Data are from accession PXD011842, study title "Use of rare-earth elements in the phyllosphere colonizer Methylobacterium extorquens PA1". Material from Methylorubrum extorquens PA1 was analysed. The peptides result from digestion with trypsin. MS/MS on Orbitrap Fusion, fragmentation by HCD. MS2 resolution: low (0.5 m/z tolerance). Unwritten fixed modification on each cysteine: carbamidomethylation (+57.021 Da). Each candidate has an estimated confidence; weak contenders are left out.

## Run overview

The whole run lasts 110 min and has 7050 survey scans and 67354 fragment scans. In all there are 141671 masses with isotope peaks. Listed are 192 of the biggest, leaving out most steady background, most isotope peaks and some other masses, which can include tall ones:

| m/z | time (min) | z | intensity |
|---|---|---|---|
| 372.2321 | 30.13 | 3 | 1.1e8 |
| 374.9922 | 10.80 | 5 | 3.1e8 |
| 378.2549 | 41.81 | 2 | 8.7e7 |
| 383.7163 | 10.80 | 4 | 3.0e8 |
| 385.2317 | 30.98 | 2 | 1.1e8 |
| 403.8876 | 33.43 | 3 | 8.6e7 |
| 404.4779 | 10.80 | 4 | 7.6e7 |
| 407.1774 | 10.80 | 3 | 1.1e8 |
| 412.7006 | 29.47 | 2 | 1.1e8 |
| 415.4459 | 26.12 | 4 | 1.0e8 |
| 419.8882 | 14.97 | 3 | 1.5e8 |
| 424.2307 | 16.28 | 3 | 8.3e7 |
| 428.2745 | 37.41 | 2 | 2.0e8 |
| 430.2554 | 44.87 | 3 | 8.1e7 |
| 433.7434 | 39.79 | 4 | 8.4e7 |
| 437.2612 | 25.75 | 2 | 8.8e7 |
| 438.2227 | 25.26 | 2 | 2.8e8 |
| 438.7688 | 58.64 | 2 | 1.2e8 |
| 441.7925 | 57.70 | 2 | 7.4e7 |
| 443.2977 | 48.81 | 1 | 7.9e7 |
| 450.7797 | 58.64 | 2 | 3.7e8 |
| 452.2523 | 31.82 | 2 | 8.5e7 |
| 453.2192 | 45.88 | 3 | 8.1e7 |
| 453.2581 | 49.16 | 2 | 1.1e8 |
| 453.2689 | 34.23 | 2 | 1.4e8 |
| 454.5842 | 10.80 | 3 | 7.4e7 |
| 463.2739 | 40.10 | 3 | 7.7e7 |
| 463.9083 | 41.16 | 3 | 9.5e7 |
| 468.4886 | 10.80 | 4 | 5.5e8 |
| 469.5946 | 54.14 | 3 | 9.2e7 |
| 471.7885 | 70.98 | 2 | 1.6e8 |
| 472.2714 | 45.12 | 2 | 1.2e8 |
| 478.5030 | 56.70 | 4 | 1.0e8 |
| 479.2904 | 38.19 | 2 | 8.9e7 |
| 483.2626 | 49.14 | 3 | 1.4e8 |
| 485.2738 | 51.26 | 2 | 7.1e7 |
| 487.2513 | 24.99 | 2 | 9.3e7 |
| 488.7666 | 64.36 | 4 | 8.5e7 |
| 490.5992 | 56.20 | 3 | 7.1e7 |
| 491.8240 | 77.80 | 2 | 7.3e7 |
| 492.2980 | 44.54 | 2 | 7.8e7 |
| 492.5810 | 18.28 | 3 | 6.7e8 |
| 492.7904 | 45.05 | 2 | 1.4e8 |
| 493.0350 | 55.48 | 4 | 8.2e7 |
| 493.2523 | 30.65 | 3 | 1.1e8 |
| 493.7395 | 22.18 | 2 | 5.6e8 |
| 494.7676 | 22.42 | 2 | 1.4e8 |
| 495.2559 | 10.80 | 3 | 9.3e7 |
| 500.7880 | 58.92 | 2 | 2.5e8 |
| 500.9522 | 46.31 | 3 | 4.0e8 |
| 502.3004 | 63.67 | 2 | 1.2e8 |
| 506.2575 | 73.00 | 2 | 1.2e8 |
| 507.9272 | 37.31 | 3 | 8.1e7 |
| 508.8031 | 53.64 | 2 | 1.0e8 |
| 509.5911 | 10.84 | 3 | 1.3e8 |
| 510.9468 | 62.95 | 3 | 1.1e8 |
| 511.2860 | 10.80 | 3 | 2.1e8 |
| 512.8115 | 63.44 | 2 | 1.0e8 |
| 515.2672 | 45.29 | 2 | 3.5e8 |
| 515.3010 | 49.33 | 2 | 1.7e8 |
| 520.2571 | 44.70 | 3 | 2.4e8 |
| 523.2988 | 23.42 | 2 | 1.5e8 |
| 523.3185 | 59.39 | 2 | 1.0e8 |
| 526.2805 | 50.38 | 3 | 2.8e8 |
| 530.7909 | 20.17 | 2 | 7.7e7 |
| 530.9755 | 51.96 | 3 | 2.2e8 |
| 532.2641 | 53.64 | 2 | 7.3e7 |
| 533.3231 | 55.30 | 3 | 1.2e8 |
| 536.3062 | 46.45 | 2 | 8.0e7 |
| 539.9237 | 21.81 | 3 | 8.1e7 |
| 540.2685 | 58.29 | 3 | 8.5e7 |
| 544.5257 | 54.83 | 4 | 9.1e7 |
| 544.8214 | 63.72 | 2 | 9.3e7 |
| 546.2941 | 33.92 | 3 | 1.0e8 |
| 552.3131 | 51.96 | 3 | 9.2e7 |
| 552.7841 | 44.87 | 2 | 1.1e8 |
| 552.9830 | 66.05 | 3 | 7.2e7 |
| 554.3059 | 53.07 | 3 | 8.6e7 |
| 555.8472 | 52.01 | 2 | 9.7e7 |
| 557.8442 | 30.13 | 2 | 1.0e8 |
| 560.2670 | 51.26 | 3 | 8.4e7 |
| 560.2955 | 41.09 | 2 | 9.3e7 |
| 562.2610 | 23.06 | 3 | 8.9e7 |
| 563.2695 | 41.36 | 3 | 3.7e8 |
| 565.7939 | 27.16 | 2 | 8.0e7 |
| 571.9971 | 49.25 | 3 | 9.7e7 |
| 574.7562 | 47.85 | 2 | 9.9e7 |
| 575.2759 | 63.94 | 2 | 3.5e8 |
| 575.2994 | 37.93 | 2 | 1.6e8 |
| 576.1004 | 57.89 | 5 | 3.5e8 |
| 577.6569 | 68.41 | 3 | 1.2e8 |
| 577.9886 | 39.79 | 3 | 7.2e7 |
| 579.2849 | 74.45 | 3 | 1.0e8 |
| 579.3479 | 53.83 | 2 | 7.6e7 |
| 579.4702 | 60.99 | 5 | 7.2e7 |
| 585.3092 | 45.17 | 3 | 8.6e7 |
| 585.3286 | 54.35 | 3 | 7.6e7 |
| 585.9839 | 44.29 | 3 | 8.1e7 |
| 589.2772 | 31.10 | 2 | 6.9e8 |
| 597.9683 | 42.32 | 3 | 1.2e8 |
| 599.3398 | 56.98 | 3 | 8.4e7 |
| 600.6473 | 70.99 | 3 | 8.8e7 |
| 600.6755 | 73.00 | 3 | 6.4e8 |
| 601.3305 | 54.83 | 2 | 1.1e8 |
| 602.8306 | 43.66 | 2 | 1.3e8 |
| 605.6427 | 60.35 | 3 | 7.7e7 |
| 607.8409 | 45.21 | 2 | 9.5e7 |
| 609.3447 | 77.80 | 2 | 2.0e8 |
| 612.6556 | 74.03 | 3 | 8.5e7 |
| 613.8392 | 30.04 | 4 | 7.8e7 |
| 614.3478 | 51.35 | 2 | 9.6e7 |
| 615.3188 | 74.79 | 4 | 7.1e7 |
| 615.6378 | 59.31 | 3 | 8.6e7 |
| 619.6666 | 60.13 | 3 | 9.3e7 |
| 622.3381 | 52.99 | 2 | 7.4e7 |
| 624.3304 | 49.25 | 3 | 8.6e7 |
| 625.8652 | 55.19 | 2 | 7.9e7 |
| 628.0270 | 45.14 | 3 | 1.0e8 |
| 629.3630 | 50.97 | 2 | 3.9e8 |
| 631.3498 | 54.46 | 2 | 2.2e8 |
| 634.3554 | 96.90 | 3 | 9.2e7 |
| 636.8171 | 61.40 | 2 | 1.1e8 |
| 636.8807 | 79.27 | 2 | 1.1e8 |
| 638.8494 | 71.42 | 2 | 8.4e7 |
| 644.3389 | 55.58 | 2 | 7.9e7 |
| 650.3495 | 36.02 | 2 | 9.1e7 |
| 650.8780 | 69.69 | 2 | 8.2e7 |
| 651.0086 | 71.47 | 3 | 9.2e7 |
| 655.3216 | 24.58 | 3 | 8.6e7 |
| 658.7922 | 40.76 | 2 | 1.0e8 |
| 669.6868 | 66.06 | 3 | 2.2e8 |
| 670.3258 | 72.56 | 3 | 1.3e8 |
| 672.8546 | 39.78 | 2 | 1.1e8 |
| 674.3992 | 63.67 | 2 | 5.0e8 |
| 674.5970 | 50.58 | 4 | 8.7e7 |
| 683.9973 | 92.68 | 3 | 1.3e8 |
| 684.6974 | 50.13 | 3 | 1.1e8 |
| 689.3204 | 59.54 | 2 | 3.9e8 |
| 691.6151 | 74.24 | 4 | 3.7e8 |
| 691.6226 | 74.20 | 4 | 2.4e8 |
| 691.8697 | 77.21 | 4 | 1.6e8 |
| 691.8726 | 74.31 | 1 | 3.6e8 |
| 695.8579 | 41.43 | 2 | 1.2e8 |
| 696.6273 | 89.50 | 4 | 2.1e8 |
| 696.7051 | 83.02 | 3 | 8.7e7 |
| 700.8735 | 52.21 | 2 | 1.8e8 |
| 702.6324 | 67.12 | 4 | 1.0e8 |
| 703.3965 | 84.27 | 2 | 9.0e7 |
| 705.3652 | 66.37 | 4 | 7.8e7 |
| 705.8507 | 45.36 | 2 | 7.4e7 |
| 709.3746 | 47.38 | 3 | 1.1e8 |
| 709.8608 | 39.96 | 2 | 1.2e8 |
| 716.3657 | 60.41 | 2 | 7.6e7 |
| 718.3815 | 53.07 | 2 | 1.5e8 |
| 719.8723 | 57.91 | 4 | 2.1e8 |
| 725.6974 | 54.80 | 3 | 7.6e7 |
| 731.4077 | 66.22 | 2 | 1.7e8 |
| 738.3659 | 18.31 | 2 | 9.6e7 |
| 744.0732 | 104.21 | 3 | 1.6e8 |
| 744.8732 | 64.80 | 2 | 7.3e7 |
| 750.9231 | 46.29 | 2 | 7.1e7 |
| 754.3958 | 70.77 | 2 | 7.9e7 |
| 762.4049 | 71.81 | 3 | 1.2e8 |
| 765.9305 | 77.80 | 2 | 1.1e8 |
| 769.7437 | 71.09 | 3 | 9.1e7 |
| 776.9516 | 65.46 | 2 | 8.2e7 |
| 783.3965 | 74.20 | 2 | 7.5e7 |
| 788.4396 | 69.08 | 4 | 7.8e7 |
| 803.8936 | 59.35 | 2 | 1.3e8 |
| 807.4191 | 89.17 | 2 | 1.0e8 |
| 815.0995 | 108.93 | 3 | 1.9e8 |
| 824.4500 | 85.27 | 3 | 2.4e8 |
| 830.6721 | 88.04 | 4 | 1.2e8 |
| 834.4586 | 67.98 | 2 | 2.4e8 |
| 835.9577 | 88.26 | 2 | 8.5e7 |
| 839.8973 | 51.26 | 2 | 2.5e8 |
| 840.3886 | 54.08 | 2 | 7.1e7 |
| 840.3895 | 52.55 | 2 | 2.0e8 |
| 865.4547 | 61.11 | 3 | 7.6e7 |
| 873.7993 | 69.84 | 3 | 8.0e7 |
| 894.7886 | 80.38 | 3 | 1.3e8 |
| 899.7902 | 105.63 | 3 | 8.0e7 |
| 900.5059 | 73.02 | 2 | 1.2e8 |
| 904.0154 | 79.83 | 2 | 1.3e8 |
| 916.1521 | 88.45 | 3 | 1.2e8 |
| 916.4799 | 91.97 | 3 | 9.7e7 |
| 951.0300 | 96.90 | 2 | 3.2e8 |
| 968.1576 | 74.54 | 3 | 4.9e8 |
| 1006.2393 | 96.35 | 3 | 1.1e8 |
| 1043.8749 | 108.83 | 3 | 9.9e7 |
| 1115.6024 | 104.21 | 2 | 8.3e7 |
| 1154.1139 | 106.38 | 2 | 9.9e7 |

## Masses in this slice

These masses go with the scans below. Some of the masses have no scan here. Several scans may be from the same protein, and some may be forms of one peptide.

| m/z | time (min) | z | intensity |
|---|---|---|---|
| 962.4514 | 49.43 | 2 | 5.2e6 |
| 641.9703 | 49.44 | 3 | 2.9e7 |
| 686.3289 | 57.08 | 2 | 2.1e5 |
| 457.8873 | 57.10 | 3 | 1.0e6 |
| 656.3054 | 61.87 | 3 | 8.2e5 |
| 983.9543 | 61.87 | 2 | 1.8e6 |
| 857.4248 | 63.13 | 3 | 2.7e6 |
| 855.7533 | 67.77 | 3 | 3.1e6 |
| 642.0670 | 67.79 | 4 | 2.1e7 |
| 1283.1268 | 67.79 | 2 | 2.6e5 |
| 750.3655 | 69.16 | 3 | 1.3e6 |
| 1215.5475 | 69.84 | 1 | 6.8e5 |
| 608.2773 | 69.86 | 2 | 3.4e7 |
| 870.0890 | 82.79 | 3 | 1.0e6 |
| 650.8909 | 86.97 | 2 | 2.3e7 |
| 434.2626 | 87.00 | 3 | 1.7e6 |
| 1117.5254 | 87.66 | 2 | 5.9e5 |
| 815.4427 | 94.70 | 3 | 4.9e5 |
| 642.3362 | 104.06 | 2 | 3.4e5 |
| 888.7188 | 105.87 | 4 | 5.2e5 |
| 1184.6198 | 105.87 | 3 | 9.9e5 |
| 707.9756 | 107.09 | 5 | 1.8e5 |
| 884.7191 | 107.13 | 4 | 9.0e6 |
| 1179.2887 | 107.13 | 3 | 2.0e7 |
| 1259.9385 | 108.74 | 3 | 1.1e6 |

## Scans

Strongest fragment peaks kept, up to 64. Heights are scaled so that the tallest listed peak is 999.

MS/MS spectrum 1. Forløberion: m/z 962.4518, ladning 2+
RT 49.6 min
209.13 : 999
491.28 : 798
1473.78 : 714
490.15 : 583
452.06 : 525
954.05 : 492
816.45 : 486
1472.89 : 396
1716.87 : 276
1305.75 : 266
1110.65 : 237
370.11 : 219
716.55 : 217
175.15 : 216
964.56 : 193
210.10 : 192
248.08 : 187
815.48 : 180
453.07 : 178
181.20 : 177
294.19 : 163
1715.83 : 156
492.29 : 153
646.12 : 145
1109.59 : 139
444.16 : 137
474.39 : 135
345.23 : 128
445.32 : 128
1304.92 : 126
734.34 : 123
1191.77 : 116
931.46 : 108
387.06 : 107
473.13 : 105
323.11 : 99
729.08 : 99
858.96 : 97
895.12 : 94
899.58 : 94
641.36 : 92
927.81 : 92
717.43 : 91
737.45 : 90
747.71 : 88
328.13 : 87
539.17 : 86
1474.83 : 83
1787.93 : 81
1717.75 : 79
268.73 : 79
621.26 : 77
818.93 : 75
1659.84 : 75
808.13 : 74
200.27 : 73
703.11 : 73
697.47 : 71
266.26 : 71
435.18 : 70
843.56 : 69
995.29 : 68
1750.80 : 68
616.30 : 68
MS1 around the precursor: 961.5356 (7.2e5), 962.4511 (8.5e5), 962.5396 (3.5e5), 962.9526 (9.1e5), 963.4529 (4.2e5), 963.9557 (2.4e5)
Proposed peptides: {"HAGGEPANFLDVGGGASPDR": 0.99}
Fragment assignments: y1 (175.15), y4 (474.39), y9 (815.48), y15 (1472.89), y18 (1715.83), b2 (209.13), b3 (266.26), b4 (323.11), b5 (452.06), b8 (734.34), b11 (1109.59), y7-H2O (641.36), b3-H2O (248.08), b5-NH3 (435.18), a2 (181.20), y8 or b8-H2O (716.55), b5 isotope (453.07)

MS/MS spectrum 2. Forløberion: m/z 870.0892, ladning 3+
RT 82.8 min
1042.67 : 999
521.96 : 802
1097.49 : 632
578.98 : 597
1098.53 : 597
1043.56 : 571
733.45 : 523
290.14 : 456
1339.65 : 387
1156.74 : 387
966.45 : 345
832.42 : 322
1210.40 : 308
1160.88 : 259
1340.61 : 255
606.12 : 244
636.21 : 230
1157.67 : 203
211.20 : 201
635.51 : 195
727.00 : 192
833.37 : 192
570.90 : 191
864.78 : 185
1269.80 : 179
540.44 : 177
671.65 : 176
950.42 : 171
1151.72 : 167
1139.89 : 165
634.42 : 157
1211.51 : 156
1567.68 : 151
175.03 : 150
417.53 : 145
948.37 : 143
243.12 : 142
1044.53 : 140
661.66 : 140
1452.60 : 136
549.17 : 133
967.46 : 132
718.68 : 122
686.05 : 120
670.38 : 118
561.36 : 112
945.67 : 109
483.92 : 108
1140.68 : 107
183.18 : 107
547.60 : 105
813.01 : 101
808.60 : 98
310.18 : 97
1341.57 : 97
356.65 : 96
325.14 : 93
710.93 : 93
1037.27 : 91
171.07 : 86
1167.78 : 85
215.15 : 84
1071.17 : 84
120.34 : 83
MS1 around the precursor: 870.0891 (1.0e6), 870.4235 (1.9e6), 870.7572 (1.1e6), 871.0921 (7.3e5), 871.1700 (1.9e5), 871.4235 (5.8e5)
Proposed peptides: {"[Carbamyl]-AFRDCDGTMLEINPLVVTKDDR": 0.50}
Fragment assignments: y2 (290.14), y5 (634.42), y6 (733.45), y8 (945.67), y9 (1042.67), y9++ (521.96), y10 (1156.74), y10++ (578.98), y11 (1269.80), y11++ (635.51), b8 (966.45), b8++ (483.92), b9 (1097.49), b10++ (606.12), b11 (1339.65), b11++ (670.38), b12 (1452.60), b12++ (727.00), y14-H2O++ (813.01), b8-H2O (948.37), b8 isotope (967.46), y9 isotope (1043.56), y10 isotope (1157.67), b11 isotope (1340.61)

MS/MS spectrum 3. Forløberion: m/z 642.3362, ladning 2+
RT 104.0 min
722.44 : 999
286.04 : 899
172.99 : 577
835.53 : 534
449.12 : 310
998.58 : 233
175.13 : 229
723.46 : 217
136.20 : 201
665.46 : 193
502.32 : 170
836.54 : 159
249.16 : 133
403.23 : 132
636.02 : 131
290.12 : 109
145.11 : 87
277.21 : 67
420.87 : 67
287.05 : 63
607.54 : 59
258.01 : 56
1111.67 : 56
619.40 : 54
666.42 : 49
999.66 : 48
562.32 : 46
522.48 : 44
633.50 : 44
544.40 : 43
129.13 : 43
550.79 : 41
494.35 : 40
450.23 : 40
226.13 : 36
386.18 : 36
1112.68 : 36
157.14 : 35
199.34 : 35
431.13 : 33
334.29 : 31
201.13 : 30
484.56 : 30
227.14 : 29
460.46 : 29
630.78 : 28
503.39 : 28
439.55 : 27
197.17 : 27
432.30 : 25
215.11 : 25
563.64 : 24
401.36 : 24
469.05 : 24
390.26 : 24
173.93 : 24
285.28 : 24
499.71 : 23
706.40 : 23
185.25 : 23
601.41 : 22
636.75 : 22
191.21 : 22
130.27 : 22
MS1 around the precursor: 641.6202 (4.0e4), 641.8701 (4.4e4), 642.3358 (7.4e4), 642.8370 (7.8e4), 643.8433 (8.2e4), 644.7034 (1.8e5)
Proposed peptides: {"[Carbamyl]-ELYLGYVLDR": 0.90}
Fragment assignments: y1 (175.13), y2 (290.12), y3 (403.23), y4 (502.32), y5 (665.46), y6 (722.44), y7 (835.53), y8 (998.58), y9 (1111.67), b1 (172.99), b2 (286.04), b3 (449.12), b4 (562.32), b5 (619.40), y1-H2O (157.14), y3-NH3 (386.18), b3-H2O (431.13), b4-H2O (544.40), b5-H2O (601.41), a1 (145.11), parent-H2O++ (633.50), imm Y (136.20), b3 isotope (450.23), y4 isotope (503.39), y5 isotope (666.42), y6 isotope (723.46), y7 isotope (836.54), y8 isotope (999.66), y9 isotope (1112.68)

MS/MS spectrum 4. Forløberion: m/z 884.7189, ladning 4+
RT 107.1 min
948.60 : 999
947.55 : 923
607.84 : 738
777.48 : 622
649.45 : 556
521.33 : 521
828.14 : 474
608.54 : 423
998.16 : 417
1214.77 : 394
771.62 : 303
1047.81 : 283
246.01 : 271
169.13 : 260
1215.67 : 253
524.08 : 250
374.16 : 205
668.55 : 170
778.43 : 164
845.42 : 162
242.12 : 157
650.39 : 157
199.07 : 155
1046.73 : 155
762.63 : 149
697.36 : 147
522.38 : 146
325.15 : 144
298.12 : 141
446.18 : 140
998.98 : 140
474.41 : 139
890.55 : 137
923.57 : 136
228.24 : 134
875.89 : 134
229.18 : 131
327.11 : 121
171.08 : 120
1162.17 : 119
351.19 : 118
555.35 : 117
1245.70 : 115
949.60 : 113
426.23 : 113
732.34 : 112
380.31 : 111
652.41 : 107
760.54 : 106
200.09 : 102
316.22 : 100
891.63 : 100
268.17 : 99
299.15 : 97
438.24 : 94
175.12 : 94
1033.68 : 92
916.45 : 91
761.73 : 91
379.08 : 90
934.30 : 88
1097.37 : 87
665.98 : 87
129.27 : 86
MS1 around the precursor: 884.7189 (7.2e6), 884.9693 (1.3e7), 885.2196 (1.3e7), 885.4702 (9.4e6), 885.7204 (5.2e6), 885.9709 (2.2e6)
Proposed peptides: {"GGMDIEEIAAKEPEALIQVVVEPAVGLQQFQAR": 0.99}
Fragment assignments: y1 (175.12), y3 (374.16), y4 (521.33), y5 (649.45), y6 (777.48), y7 (890.55), y8 (947.55), y9 (1046.73), y9++ (524.08), y11 (1214.77), y11++ (607.84), y19++ (1033.68), b7 (732.34), b8 (845.42), b9 (916.45), b16++ (828.14), b18++ (948.60), b20++ (1047.81), b21++ (1097.37), b24++ (1245.70), y2-H2O or b3-H2O (228.24), b3 or y2 (246.01), b5 or y8++ (474.41), b15++ or y14++ (771.62), y18++ or b19++ (998.16), y4 isotope (522.38), y5 isotope (650.39), y6 isotope (778.43), y7 isotope (891.63), y11 isotope (1215.67)

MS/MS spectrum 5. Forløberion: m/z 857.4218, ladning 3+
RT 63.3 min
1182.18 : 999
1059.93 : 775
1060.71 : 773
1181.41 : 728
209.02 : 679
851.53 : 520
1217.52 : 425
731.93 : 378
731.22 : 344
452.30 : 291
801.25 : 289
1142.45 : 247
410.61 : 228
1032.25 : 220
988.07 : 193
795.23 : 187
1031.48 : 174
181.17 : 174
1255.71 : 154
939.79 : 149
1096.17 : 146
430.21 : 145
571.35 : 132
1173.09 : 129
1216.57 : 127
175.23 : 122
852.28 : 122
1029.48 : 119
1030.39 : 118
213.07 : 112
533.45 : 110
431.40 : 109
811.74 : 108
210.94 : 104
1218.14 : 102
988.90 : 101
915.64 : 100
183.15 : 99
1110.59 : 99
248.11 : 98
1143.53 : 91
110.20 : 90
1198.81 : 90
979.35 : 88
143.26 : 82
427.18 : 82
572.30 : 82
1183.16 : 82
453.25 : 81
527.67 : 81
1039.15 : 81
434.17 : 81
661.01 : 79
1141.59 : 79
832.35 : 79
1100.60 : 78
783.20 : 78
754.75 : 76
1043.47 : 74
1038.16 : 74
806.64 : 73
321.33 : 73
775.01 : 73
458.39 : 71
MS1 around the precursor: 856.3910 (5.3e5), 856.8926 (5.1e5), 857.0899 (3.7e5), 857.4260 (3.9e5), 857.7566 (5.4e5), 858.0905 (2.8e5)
Proposed peptides: {"HAGGEPAN[Deamidated]FLDVGGGASPDRVATAFR": 0.20, "HAGGEPANFLDVGGGASPDRVATAFR as its M+1 isotope": 0.20}
Fragment assignments (best match): y1 (175.23), y9 (1032.25), y15++ (731.22), y21++ (1059.93), y24++ (1181.41), y25++ (1217.52), y25+++ (811.74), b2 (209.02), b5 (452.30), b11 (1110.59), b22++ (1039.15), b25++ (1198.81), b5-H2O (434.17), a2 (181.17), b3-H2O or y4++ (248.11), parent-H2O+++ (851.53), b5 isotope (453.25)

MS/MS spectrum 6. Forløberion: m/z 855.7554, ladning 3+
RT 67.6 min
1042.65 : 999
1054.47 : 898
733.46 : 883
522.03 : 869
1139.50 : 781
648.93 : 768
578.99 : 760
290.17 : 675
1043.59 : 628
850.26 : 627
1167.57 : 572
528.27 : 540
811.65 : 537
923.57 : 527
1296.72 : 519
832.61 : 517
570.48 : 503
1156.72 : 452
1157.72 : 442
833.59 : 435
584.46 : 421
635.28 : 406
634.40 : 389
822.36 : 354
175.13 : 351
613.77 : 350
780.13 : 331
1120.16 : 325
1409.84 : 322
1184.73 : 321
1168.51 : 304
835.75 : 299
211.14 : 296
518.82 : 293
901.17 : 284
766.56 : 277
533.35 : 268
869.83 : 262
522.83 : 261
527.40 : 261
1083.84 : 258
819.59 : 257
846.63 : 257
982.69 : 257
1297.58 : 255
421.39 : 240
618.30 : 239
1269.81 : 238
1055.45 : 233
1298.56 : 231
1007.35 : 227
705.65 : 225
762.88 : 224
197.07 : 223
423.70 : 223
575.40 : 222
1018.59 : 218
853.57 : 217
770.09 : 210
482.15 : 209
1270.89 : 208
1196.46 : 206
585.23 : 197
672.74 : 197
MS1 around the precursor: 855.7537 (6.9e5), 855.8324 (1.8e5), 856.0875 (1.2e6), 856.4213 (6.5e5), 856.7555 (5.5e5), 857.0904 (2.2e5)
Proposed peptides: {"AFRDCDGTMLEINPLVVTKDDR": 0.99}
Fragment assignments: y1 (175.13), y2 (290.17), y4 (533.35), y5 (634.40), y6 (733.46), y7 (832.61), y9 (1042.65), y9++ (522.03), y10 (1156.72), y10++ (578.99), y11 (1269.81), y11++ (635.28), y16++ (901.17), b7 (822.36), b8 (923.57), b9 (1054.47), b10 (1167.57), b10++ (584.46), b11 (1296.72), b11++ (648.93), b12++ (705.65), b21++ (1196.46), y9 isotope (1043.59), b9 isotope (1055.45), b10 isotope (1168.51), y11 isotope (1270.89), b11 isotope (1297.58)

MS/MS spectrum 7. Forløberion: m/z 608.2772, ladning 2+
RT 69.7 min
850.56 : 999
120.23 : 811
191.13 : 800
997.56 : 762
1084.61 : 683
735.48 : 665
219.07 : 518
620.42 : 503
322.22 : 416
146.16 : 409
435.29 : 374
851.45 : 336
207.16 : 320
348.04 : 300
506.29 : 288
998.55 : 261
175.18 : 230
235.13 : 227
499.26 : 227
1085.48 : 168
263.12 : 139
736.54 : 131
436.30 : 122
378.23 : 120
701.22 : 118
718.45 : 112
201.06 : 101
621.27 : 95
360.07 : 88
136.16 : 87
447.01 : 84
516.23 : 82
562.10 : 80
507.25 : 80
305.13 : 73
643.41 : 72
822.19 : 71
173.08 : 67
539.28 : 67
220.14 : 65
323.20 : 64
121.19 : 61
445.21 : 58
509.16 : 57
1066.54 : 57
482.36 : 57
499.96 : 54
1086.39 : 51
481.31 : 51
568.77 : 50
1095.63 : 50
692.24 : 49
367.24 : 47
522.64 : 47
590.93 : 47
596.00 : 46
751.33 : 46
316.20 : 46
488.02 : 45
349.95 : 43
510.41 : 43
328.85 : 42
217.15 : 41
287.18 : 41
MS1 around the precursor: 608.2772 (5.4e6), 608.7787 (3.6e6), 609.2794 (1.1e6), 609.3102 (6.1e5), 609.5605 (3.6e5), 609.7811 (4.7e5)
Proposed peptides: {"MSFDDNALFR": 0.99}
Fragment assignments: y1 (175.18), y2 (322.22), y3 (435.29), y4 (506.29), y5 (620.42), y6 (735.48), y7 (850.56), y8 (997.56), y8++ (499.26), y9 (1084.61), b2 (219.07), b4 (481.31), y2-NH3 (305.13), y6-NH3 (718.45), y9-H2O (1066.54), b2-H2O (201.06), b6-H2O (692.24), a2 (191.13), imm F (120.23), y3 isotope (436.30), y4 isotope (507.25), y5 isotope (621.27), y6 isotope (736.54), y7 isotope (851.45), y8 isotope (998.55), y9 isotope (1085.48)

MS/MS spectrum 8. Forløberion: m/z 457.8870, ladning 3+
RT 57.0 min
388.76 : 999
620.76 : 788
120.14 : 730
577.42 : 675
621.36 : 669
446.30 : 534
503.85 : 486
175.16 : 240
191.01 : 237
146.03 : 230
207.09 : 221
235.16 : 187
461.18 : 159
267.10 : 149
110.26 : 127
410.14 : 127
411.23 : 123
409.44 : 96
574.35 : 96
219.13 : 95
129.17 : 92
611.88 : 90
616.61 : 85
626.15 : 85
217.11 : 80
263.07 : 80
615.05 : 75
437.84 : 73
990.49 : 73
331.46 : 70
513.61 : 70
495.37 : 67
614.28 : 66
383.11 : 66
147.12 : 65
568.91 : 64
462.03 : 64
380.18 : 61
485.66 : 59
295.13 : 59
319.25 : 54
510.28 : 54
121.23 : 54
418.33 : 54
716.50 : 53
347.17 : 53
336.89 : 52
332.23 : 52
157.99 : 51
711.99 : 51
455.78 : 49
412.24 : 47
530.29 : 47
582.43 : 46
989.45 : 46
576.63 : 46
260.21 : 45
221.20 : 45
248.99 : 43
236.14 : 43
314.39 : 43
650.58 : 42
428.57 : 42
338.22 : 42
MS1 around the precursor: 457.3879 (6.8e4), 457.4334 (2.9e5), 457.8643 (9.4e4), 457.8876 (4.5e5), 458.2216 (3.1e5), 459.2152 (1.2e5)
Relative to scan 7, the neutral mass is about 156.10 Da heavier. Shared peaks include that scan's b2 and y1. Shifted by that mass, divided by the ion's charge: that scan's y8++ to 577.42 (y9++ here).
Proposed peptides: {"MSFDDNALFRR": 0.99}
Fragment assignments: y1 (175.16), y6++ (388.76), y7++ (446.30), y8++ (503.85), y9++ (577.42), y10++ (620.76), b2 (219.13), b2++ (110.26), y3-NH3 (461.18), y4-NH3 (574.35), y10-H2O++ (611.88), a2 (191.01), a3 (338.22), imm F (120.14), y3-NH3 isotope (462.03)

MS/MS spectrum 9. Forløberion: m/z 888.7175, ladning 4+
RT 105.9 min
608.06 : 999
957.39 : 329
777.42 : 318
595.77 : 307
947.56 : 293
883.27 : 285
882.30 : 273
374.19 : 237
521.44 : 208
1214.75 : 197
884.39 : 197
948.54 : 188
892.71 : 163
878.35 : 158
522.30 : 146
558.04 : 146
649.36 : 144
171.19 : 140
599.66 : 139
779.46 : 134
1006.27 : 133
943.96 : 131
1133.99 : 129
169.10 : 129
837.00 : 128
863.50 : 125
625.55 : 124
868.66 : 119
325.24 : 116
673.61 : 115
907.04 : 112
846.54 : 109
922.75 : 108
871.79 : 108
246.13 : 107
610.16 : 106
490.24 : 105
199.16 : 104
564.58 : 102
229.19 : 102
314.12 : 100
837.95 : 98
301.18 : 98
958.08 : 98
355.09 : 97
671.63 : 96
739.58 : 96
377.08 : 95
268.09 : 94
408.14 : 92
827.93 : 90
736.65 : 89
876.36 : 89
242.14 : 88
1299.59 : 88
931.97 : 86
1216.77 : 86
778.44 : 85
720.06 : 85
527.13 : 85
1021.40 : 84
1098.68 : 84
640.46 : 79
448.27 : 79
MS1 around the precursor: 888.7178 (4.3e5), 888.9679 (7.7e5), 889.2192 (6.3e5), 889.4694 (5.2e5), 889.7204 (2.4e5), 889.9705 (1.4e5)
Relative to scan 4, this peptide measures about 15.99 Da heavier. Shared peaks include scan 4's y3, y4, y5, y6, y8, y11 and y11++.
Proposed peptides: {"GGM[Oxidation]DIEEIAAKEPEALIQVVVEPAVGLQQFQAR": 0.90}
Fragment assignments: y2 (246.13), y3 (374.19), y4 (521.44), y5 (649.36), y5++ (325.24), y6 (777.42), y8 (947.56), y11 (1214.75), y11++ (608.06), b4 (377.08), b5 (490.24), b15++ (779.46), b17++ (892.71), b19++ (1006.27), y2-NH3 (229.19), y6 isotope (778.44), y8 isotope (948.54)

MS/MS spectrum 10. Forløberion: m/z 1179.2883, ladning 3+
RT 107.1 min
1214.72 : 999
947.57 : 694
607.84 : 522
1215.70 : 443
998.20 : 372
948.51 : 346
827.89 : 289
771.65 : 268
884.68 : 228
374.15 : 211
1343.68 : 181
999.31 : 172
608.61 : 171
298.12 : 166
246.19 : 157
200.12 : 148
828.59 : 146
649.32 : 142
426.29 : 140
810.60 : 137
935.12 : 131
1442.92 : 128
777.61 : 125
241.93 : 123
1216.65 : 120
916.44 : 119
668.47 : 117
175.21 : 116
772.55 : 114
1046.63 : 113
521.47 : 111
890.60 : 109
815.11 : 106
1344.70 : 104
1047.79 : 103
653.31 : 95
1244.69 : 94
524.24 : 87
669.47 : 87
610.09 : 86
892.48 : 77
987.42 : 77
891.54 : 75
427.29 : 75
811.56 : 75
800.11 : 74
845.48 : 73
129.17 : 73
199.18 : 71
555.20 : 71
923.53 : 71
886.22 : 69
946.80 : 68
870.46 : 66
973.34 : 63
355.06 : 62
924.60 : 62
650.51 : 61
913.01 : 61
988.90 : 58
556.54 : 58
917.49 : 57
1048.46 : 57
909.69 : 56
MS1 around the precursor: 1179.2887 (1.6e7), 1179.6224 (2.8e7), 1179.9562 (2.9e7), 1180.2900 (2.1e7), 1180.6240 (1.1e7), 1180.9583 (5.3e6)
The same neutral mass as scan 4, at another charge and at about the same time. Recurring here: that scan's y5, y6, y7, y8, y9, y9++, y11 and y11++.
Proposed peptides: {"GGMDIEEIAAKEPEALIQVVVEPAVGLQQFQAR": 0.99}
Fragment assignments: y1 (175.21), y3 (374.15), y4 (521.47), y5 (649.32), y6 (777.61), y7 (890.60), y8 (947.57), y9 (1046.63), y9++ (524.24), y11 (1214.72), y11++ (607.84), y12 (1343.68), y13 (1442.92), b8 (845.48), b9 (916.44), b10 (987.42), b12 (1244.69), b16++ (827.89), b17++ (884.68), y2 or b3 (246.19), b15++ or y14++ (771.65), y18++ or b19++ (998.20), y5 isotope (650.51), y7 isotope (891.54), b9 isotope (917.49), y11 isotope (1215.70), y12 isotope (1344.70)

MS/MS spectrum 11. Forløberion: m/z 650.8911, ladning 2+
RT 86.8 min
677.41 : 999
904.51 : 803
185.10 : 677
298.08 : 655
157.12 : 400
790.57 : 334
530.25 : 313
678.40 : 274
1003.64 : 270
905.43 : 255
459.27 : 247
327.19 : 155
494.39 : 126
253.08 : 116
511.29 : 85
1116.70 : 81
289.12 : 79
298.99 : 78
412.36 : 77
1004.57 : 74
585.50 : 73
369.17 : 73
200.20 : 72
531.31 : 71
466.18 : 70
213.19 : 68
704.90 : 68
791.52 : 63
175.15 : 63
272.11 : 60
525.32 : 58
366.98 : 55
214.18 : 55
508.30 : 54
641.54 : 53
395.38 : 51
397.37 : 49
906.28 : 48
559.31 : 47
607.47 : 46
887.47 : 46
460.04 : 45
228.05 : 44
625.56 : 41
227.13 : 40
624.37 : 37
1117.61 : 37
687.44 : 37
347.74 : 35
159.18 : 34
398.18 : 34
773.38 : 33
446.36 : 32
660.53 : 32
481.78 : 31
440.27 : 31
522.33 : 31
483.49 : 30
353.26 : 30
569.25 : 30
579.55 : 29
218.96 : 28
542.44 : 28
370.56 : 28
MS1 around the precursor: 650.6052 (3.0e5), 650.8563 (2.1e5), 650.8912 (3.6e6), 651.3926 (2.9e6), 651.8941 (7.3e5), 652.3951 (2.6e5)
Proposed peptides: {"AILVNIFAGINR": 0.99}
Fragment assignments: y1 (175.15), y2 (289.12), y4 (459.27), y5 (530.25), y6 (677.41), y7 (790.57), y8 (904.51), y9 (1003.64), y10 (1116.70), b2 (185.10), b3 (298.08), b4 (397.37), b5 (511.29), b6 (624.37), y2-NH3 (272.11), y7-NH3 (773.38), y8-NH3 (887.47), b5-NH3 (494.39), b6-NH3 (607.47), a2 or y1-H2O (157.12), y5 isotope (531.31), y6 isotope (678.40), y7 isotope (791.52), y8 isotope (905.43), y9 isotope (1004.57), y10 isotope (1117.61)

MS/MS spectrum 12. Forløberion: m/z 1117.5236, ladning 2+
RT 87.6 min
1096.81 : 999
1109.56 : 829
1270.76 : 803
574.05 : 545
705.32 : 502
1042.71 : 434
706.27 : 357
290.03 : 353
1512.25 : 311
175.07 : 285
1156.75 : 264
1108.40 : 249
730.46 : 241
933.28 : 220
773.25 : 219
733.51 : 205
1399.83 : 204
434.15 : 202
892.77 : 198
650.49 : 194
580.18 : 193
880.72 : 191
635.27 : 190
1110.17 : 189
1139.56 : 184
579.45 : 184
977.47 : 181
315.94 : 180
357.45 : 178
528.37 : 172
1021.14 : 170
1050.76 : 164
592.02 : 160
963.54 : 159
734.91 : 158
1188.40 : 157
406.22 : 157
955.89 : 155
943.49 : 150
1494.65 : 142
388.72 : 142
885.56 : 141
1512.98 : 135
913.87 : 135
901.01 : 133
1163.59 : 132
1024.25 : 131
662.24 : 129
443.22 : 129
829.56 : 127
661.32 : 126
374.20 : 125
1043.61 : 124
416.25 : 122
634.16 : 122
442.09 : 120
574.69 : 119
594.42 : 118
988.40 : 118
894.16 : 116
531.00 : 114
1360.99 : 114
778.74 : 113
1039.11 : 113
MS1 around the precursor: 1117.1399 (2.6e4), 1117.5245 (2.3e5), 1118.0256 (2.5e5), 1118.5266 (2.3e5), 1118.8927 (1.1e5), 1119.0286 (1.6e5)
Relative to scan 6, the neutral mass is about 331.21 Da lighter. Recurring here: that scan's y1, y6, y9, y10 and y16++.
Proposed peptides: {"[Carbamyl]-DCDGTMLEINPLVVTKDDR": 0.75}
Fragment assignments: y1 (175.07), y6 (733.51), y9 (1042.71), y10 (1156.75), y16++ (901.01), b3 (434.15), b3-H2O (416.25), b6-H2O (705.32), a3 (406.22), y9 isotope (1043.61)

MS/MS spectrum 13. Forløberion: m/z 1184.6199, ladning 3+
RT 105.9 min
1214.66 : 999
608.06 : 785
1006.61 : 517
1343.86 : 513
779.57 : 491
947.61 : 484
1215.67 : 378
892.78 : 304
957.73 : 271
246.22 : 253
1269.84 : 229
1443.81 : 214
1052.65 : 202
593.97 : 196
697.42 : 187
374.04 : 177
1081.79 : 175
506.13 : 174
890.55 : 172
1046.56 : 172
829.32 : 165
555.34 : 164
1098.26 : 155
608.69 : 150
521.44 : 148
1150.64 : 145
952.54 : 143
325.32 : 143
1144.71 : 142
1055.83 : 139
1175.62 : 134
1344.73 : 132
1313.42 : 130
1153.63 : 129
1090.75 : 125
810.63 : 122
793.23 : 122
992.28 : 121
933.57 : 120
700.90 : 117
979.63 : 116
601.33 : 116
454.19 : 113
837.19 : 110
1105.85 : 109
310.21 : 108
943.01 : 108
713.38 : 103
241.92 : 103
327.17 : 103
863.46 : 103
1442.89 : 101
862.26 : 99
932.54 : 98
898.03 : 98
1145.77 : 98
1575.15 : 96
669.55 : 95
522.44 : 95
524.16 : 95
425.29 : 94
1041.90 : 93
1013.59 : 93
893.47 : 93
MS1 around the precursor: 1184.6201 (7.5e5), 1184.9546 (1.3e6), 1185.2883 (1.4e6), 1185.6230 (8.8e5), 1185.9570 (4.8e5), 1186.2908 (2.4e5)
Same neutral mass as scan 9, at another charge and at about the same time. Shared peaks include scan 9's b17++, y2, y3, y4, y5++, y8, y11 and y11++.
Proposed peptides: {"GGM[Oxidation]DIEEIAAKEPEALIQVVVEPAVGLQQFQAR": 0.90}
Fragment assignments: y2 (246.22), y3 (374.04), y4 (521.44), y5++ (325.32), y7 (890.55), y8 (947.61), y9 (1046.56), y11 (1214.66), y11++ (608.06), y12 (1343.86), y13 (1442.89), y20++ (1098.26), y25+++ (898.03), b9 (932.54), b15++ (779.57), b17++ (892.78), b20++ (1055.83), b6-H2O (601.33), y11 isotope (1215.67), y12 isotope (1344.73)

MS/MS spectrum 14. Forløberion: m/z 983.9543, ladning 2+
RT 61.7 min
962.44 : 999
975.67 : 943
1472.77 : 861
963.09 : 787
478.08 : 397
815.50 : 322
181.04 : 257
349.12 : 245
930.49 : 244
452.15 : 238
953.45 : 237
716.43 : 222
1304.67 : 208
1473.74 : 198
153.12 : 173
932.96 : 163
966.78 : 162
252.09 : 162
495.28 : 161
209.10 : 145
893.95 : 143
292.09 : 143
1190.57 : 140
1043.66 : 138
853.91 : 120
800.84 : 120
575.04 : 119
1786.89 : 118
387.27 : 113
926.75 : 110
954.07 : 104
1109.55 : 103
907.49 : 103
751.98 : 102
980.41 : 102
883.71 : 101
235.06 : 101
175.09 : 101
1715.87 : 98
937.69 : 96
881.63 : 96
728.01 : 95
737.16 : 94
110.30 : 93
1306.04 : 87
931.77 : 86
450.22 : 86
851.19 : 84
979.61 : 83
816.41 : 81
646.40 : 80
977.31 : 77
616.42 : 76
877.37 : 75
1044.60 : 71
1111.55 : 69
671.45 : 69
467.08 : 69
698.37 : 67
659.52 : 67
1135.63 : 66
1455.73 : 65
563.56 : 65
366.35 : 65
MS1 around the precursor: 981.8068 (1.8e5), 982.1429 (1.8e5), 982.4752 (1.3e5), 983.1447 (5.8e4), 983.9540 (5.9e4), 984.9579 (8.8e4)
Relative to scan 1, this peptide measures about 43.00 Da heavier. The peaks in common include that scan's y1, y9, y15 and y18. Moved by the same mass: that scan's b2 to 252.09, b4 to 366.35, b5 to 495.28.
Proposed peptides: {"[Carbamyl]-HAGGEPANFLDVGGGASPDR": 0.90}
Fragment assignments: y1 (175.09), y3 (387.27), y7 (659.52), y8 (716.43), y9 (815.50), y10 (930.49), y11 (1043.66), y12 (1190.57), y13 (1304.67), y15 (1472.77), y15++ (737.16), y18 (1715.87), y19 (1786.89), y19++ (893.95), b1 (181.04), b2 (252.09), b4 (366.35), b5 (495.28), y8-H2O (698.37), y15-NH3 (1455.73), y15-H2O++ (728.01), b9-NH3 (907.49), b11-NH3 (1135.63), a1 (153.12), imm H (110.30), y9 isotope (816.41), y11 isotope (1044.60), y15 isotope (1473.74)

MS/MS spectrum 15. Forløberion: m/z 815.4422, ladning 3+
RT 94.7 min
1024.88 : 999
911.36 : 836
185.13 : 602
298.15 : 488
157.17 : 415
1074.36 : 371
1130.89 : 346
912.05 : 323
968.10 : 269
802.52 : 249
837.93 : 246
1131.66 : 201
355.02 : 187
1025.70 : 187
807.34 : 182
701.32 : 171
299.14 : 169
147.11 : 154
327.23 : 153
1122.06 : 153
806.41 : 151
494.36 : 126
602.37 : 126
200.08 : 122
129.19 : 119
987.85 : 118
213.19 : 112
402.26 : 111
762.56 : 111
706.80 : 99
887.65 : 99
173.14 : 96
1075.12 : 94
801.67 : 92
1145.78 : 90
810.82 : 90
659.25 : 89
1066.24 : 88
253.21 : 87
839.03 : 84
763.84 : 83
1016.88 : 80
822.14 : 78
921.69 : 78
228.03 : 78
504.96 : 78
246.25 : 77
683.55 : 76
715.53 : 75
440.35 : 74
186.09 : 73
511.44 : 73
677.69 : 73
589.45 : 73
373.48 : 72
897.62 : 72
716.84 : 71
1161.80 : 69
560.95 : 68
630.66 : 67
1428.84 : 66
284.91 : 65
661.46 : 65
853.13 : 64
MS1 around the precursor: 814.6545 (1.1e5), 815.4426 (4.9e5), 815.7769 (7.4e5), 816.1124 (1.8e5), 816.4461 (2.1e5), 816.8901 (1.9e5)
Relative to scan 11, this peptide measures about 1143.54 Da heavier. Recurring here: that scan's b2, b3 and b5.
Proposed peptides: {"AILVNIFAGINRCDWVAEGVVK": 0.99}
Fragment assignments: y1 (147.11), y2 (246.25), y3++ (173.14), y4 (402.26), y6 (602.37), y7 (701.32), y8 (887.65), y11+++ (440.35), y12++ (716.84), y16++ (911.36), y18++ (1024.88), y19++ (1074.36), y20++ (1130.89), b2 (185.13), b3 (298.15), b5 (511.44), y1-H2O (129.19), y3-H2O (327.23), b5-NH3 (494.36), a2 (157.17), y20-NH3++ or y20-H2O++ (1122.06)

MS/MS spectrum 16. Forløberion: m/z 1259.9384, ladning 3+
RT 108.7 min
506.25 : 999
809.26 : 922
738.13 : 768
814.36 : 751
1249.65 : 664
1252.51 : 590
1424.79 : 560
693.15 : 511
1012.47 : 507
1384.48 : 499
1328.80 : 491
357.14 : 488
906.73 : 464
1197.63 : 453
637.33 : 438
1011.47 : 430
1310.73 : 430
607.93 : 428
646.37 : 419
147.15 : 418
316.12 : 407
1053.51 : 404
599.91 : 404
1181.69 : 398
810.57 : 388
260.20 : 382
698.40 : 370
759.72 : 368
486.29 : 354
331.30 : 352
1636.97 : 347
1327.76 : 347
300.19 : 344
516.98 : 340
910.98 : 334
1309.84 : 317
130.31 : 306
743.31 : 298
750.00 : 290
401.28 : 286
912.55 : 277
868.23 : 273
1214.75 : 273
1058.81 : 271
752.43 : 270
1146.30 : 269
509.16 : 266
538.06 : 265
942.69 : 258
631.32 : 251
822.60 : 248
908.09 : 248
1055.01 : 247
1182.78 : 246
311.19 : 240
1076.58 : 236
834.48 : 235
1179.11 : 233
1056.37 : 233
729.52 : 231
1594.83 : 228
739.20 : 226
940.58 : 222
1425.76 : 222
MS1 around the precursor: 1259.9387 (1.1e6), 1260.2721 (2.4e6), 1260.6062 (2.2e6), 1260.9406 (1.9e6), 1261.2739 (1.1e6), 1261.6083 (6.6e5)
Proposed peptides: {"EAQAAEHNLSYIGLEGEIGCIVNGAGLAMATMDMIK": 0.90}
Fragment assignments: y1 (147.15), y2 (260.20), y4 (506.25), y5 (637.33), y6 (738.13), y7 (809.26), y8 (940.58), y9 (1011.47), y11 (1181.69), y12 (1252.51), y13 (1309.84), y21++ (1076.58), y23++ (1197.63), b11++ (607.93), b13++ (693.15), b17++ (906.73), b32++ (1636.97), b3-H2O (311.19), b26++ or b12 (1327.76), b13 or b27++ (1384.48), y6 isotope (739.20), y11 isotope (1182.78)

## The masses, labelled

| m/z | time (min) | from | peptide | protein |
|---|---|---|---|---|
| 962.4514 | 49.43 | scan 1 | HAGGEPANFLDVGGGASPDR | mtkA |
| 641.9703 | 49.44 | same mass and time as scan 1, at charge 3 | HAGGEPANFLDVGGGASPDR | mtkA |
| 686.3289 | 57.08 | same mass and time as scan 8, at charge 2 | MSFDDNALFRR | mtkA |
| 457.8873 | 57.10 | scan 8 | MSFDDNALFRR | mtkA |
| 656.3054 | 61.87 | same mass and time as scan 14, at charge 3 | [Carbamyl]-HAGGEPANFLDVGGGASPDR | mtkA |
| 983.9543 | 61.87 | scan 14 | [Carbamyl]-HAGGEPANFLDVGGGASPDR | mtkA |
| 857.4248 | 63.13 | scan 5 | HAGGEPAN[Deamidated]FLDVGGGASPDRVATAFR (only a guess) | mtkA, if the peptide is right |
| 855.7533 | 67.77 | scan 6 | AFRDCDGTMLEINPLVVTKDDR | mtkA |
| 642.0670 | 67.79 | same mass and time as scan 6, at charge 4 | AFRDCDGTMLEINPLVVTKDDR | mtkA |
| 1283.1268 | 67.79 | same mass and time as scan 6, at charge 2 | AFRDCDGTMLEINPLVVTKDDR | mtkA |
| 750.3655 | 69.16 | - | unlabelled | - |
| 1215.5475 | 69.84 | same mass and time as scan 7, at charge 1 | MSFDDNALFR | mtkA |
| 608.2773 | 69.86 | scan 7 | MSFDDNALFR | mtkA |
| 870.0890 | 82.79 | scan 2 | [Carbamyl]-AFRDCDGTMLEINPLVVTKDDR (only a guess) | mtkA, if the peptide is right |
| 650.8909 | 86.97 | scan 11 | AILVNIFAGINR | mtkA |
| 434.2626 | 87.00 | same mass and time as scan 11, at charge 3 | AILVNIFAGINR | mtkA |
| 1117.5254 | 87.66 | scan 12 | [Carbamyl]-DCDGTMLEINPLVVTKDDR (uncertain) | mtkA, if the peptide is right |
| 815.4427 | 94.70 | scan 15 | AILVNIFAGINRCDWVAEGVVK | mtkA |
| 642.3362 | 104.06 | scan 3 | [Carbamyl]-ELYLGYVLDR | mtkA |
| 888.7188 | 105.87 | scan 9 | GGM[Oxidation]DIEEIAAKEPEALIQVVVEPAVGLQQFQAR | mtkA |
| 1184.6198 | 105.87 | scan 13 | GGM[Oxidation]DIEEIAAKEPEALIQVVVEPAVGLQQFQAR | mtkA |
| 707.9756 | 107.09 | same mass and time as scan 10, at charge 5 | GGMDIEEIAAKEPEALIQVVVEPAVGLQQFQAR | mtkA |
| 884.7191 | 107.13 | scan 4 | GGMDIEEIAAKEPEALIQVVVEPAVGLQQFQAR | mtkA |
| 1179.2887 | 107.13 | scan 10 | GGMDIEEIAAKEPEALIQVVVEPAVGLQQFQAR | mtkA |
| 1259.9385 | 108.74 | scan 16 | EAQAAEHNLSYIGLEGEIGCIVNGAGLAMATMDMIK | mtkA |

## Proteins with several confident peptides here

- Scans 1, 3, 4, 6, 7, 8, 9, 10, 11, 13, 14, 15 and 16: 9 peptides of Succinate--CoA ligase [ADP-forming] subunit beta (mtkA, A0A1S1P402, Methylorubrum extorquens). These scans cover residues 107-116, 129-161, 187-208, 216-226, 242-297 and 313-334 of its 390 residues. Scans 2, 5 and 12 may belong here too.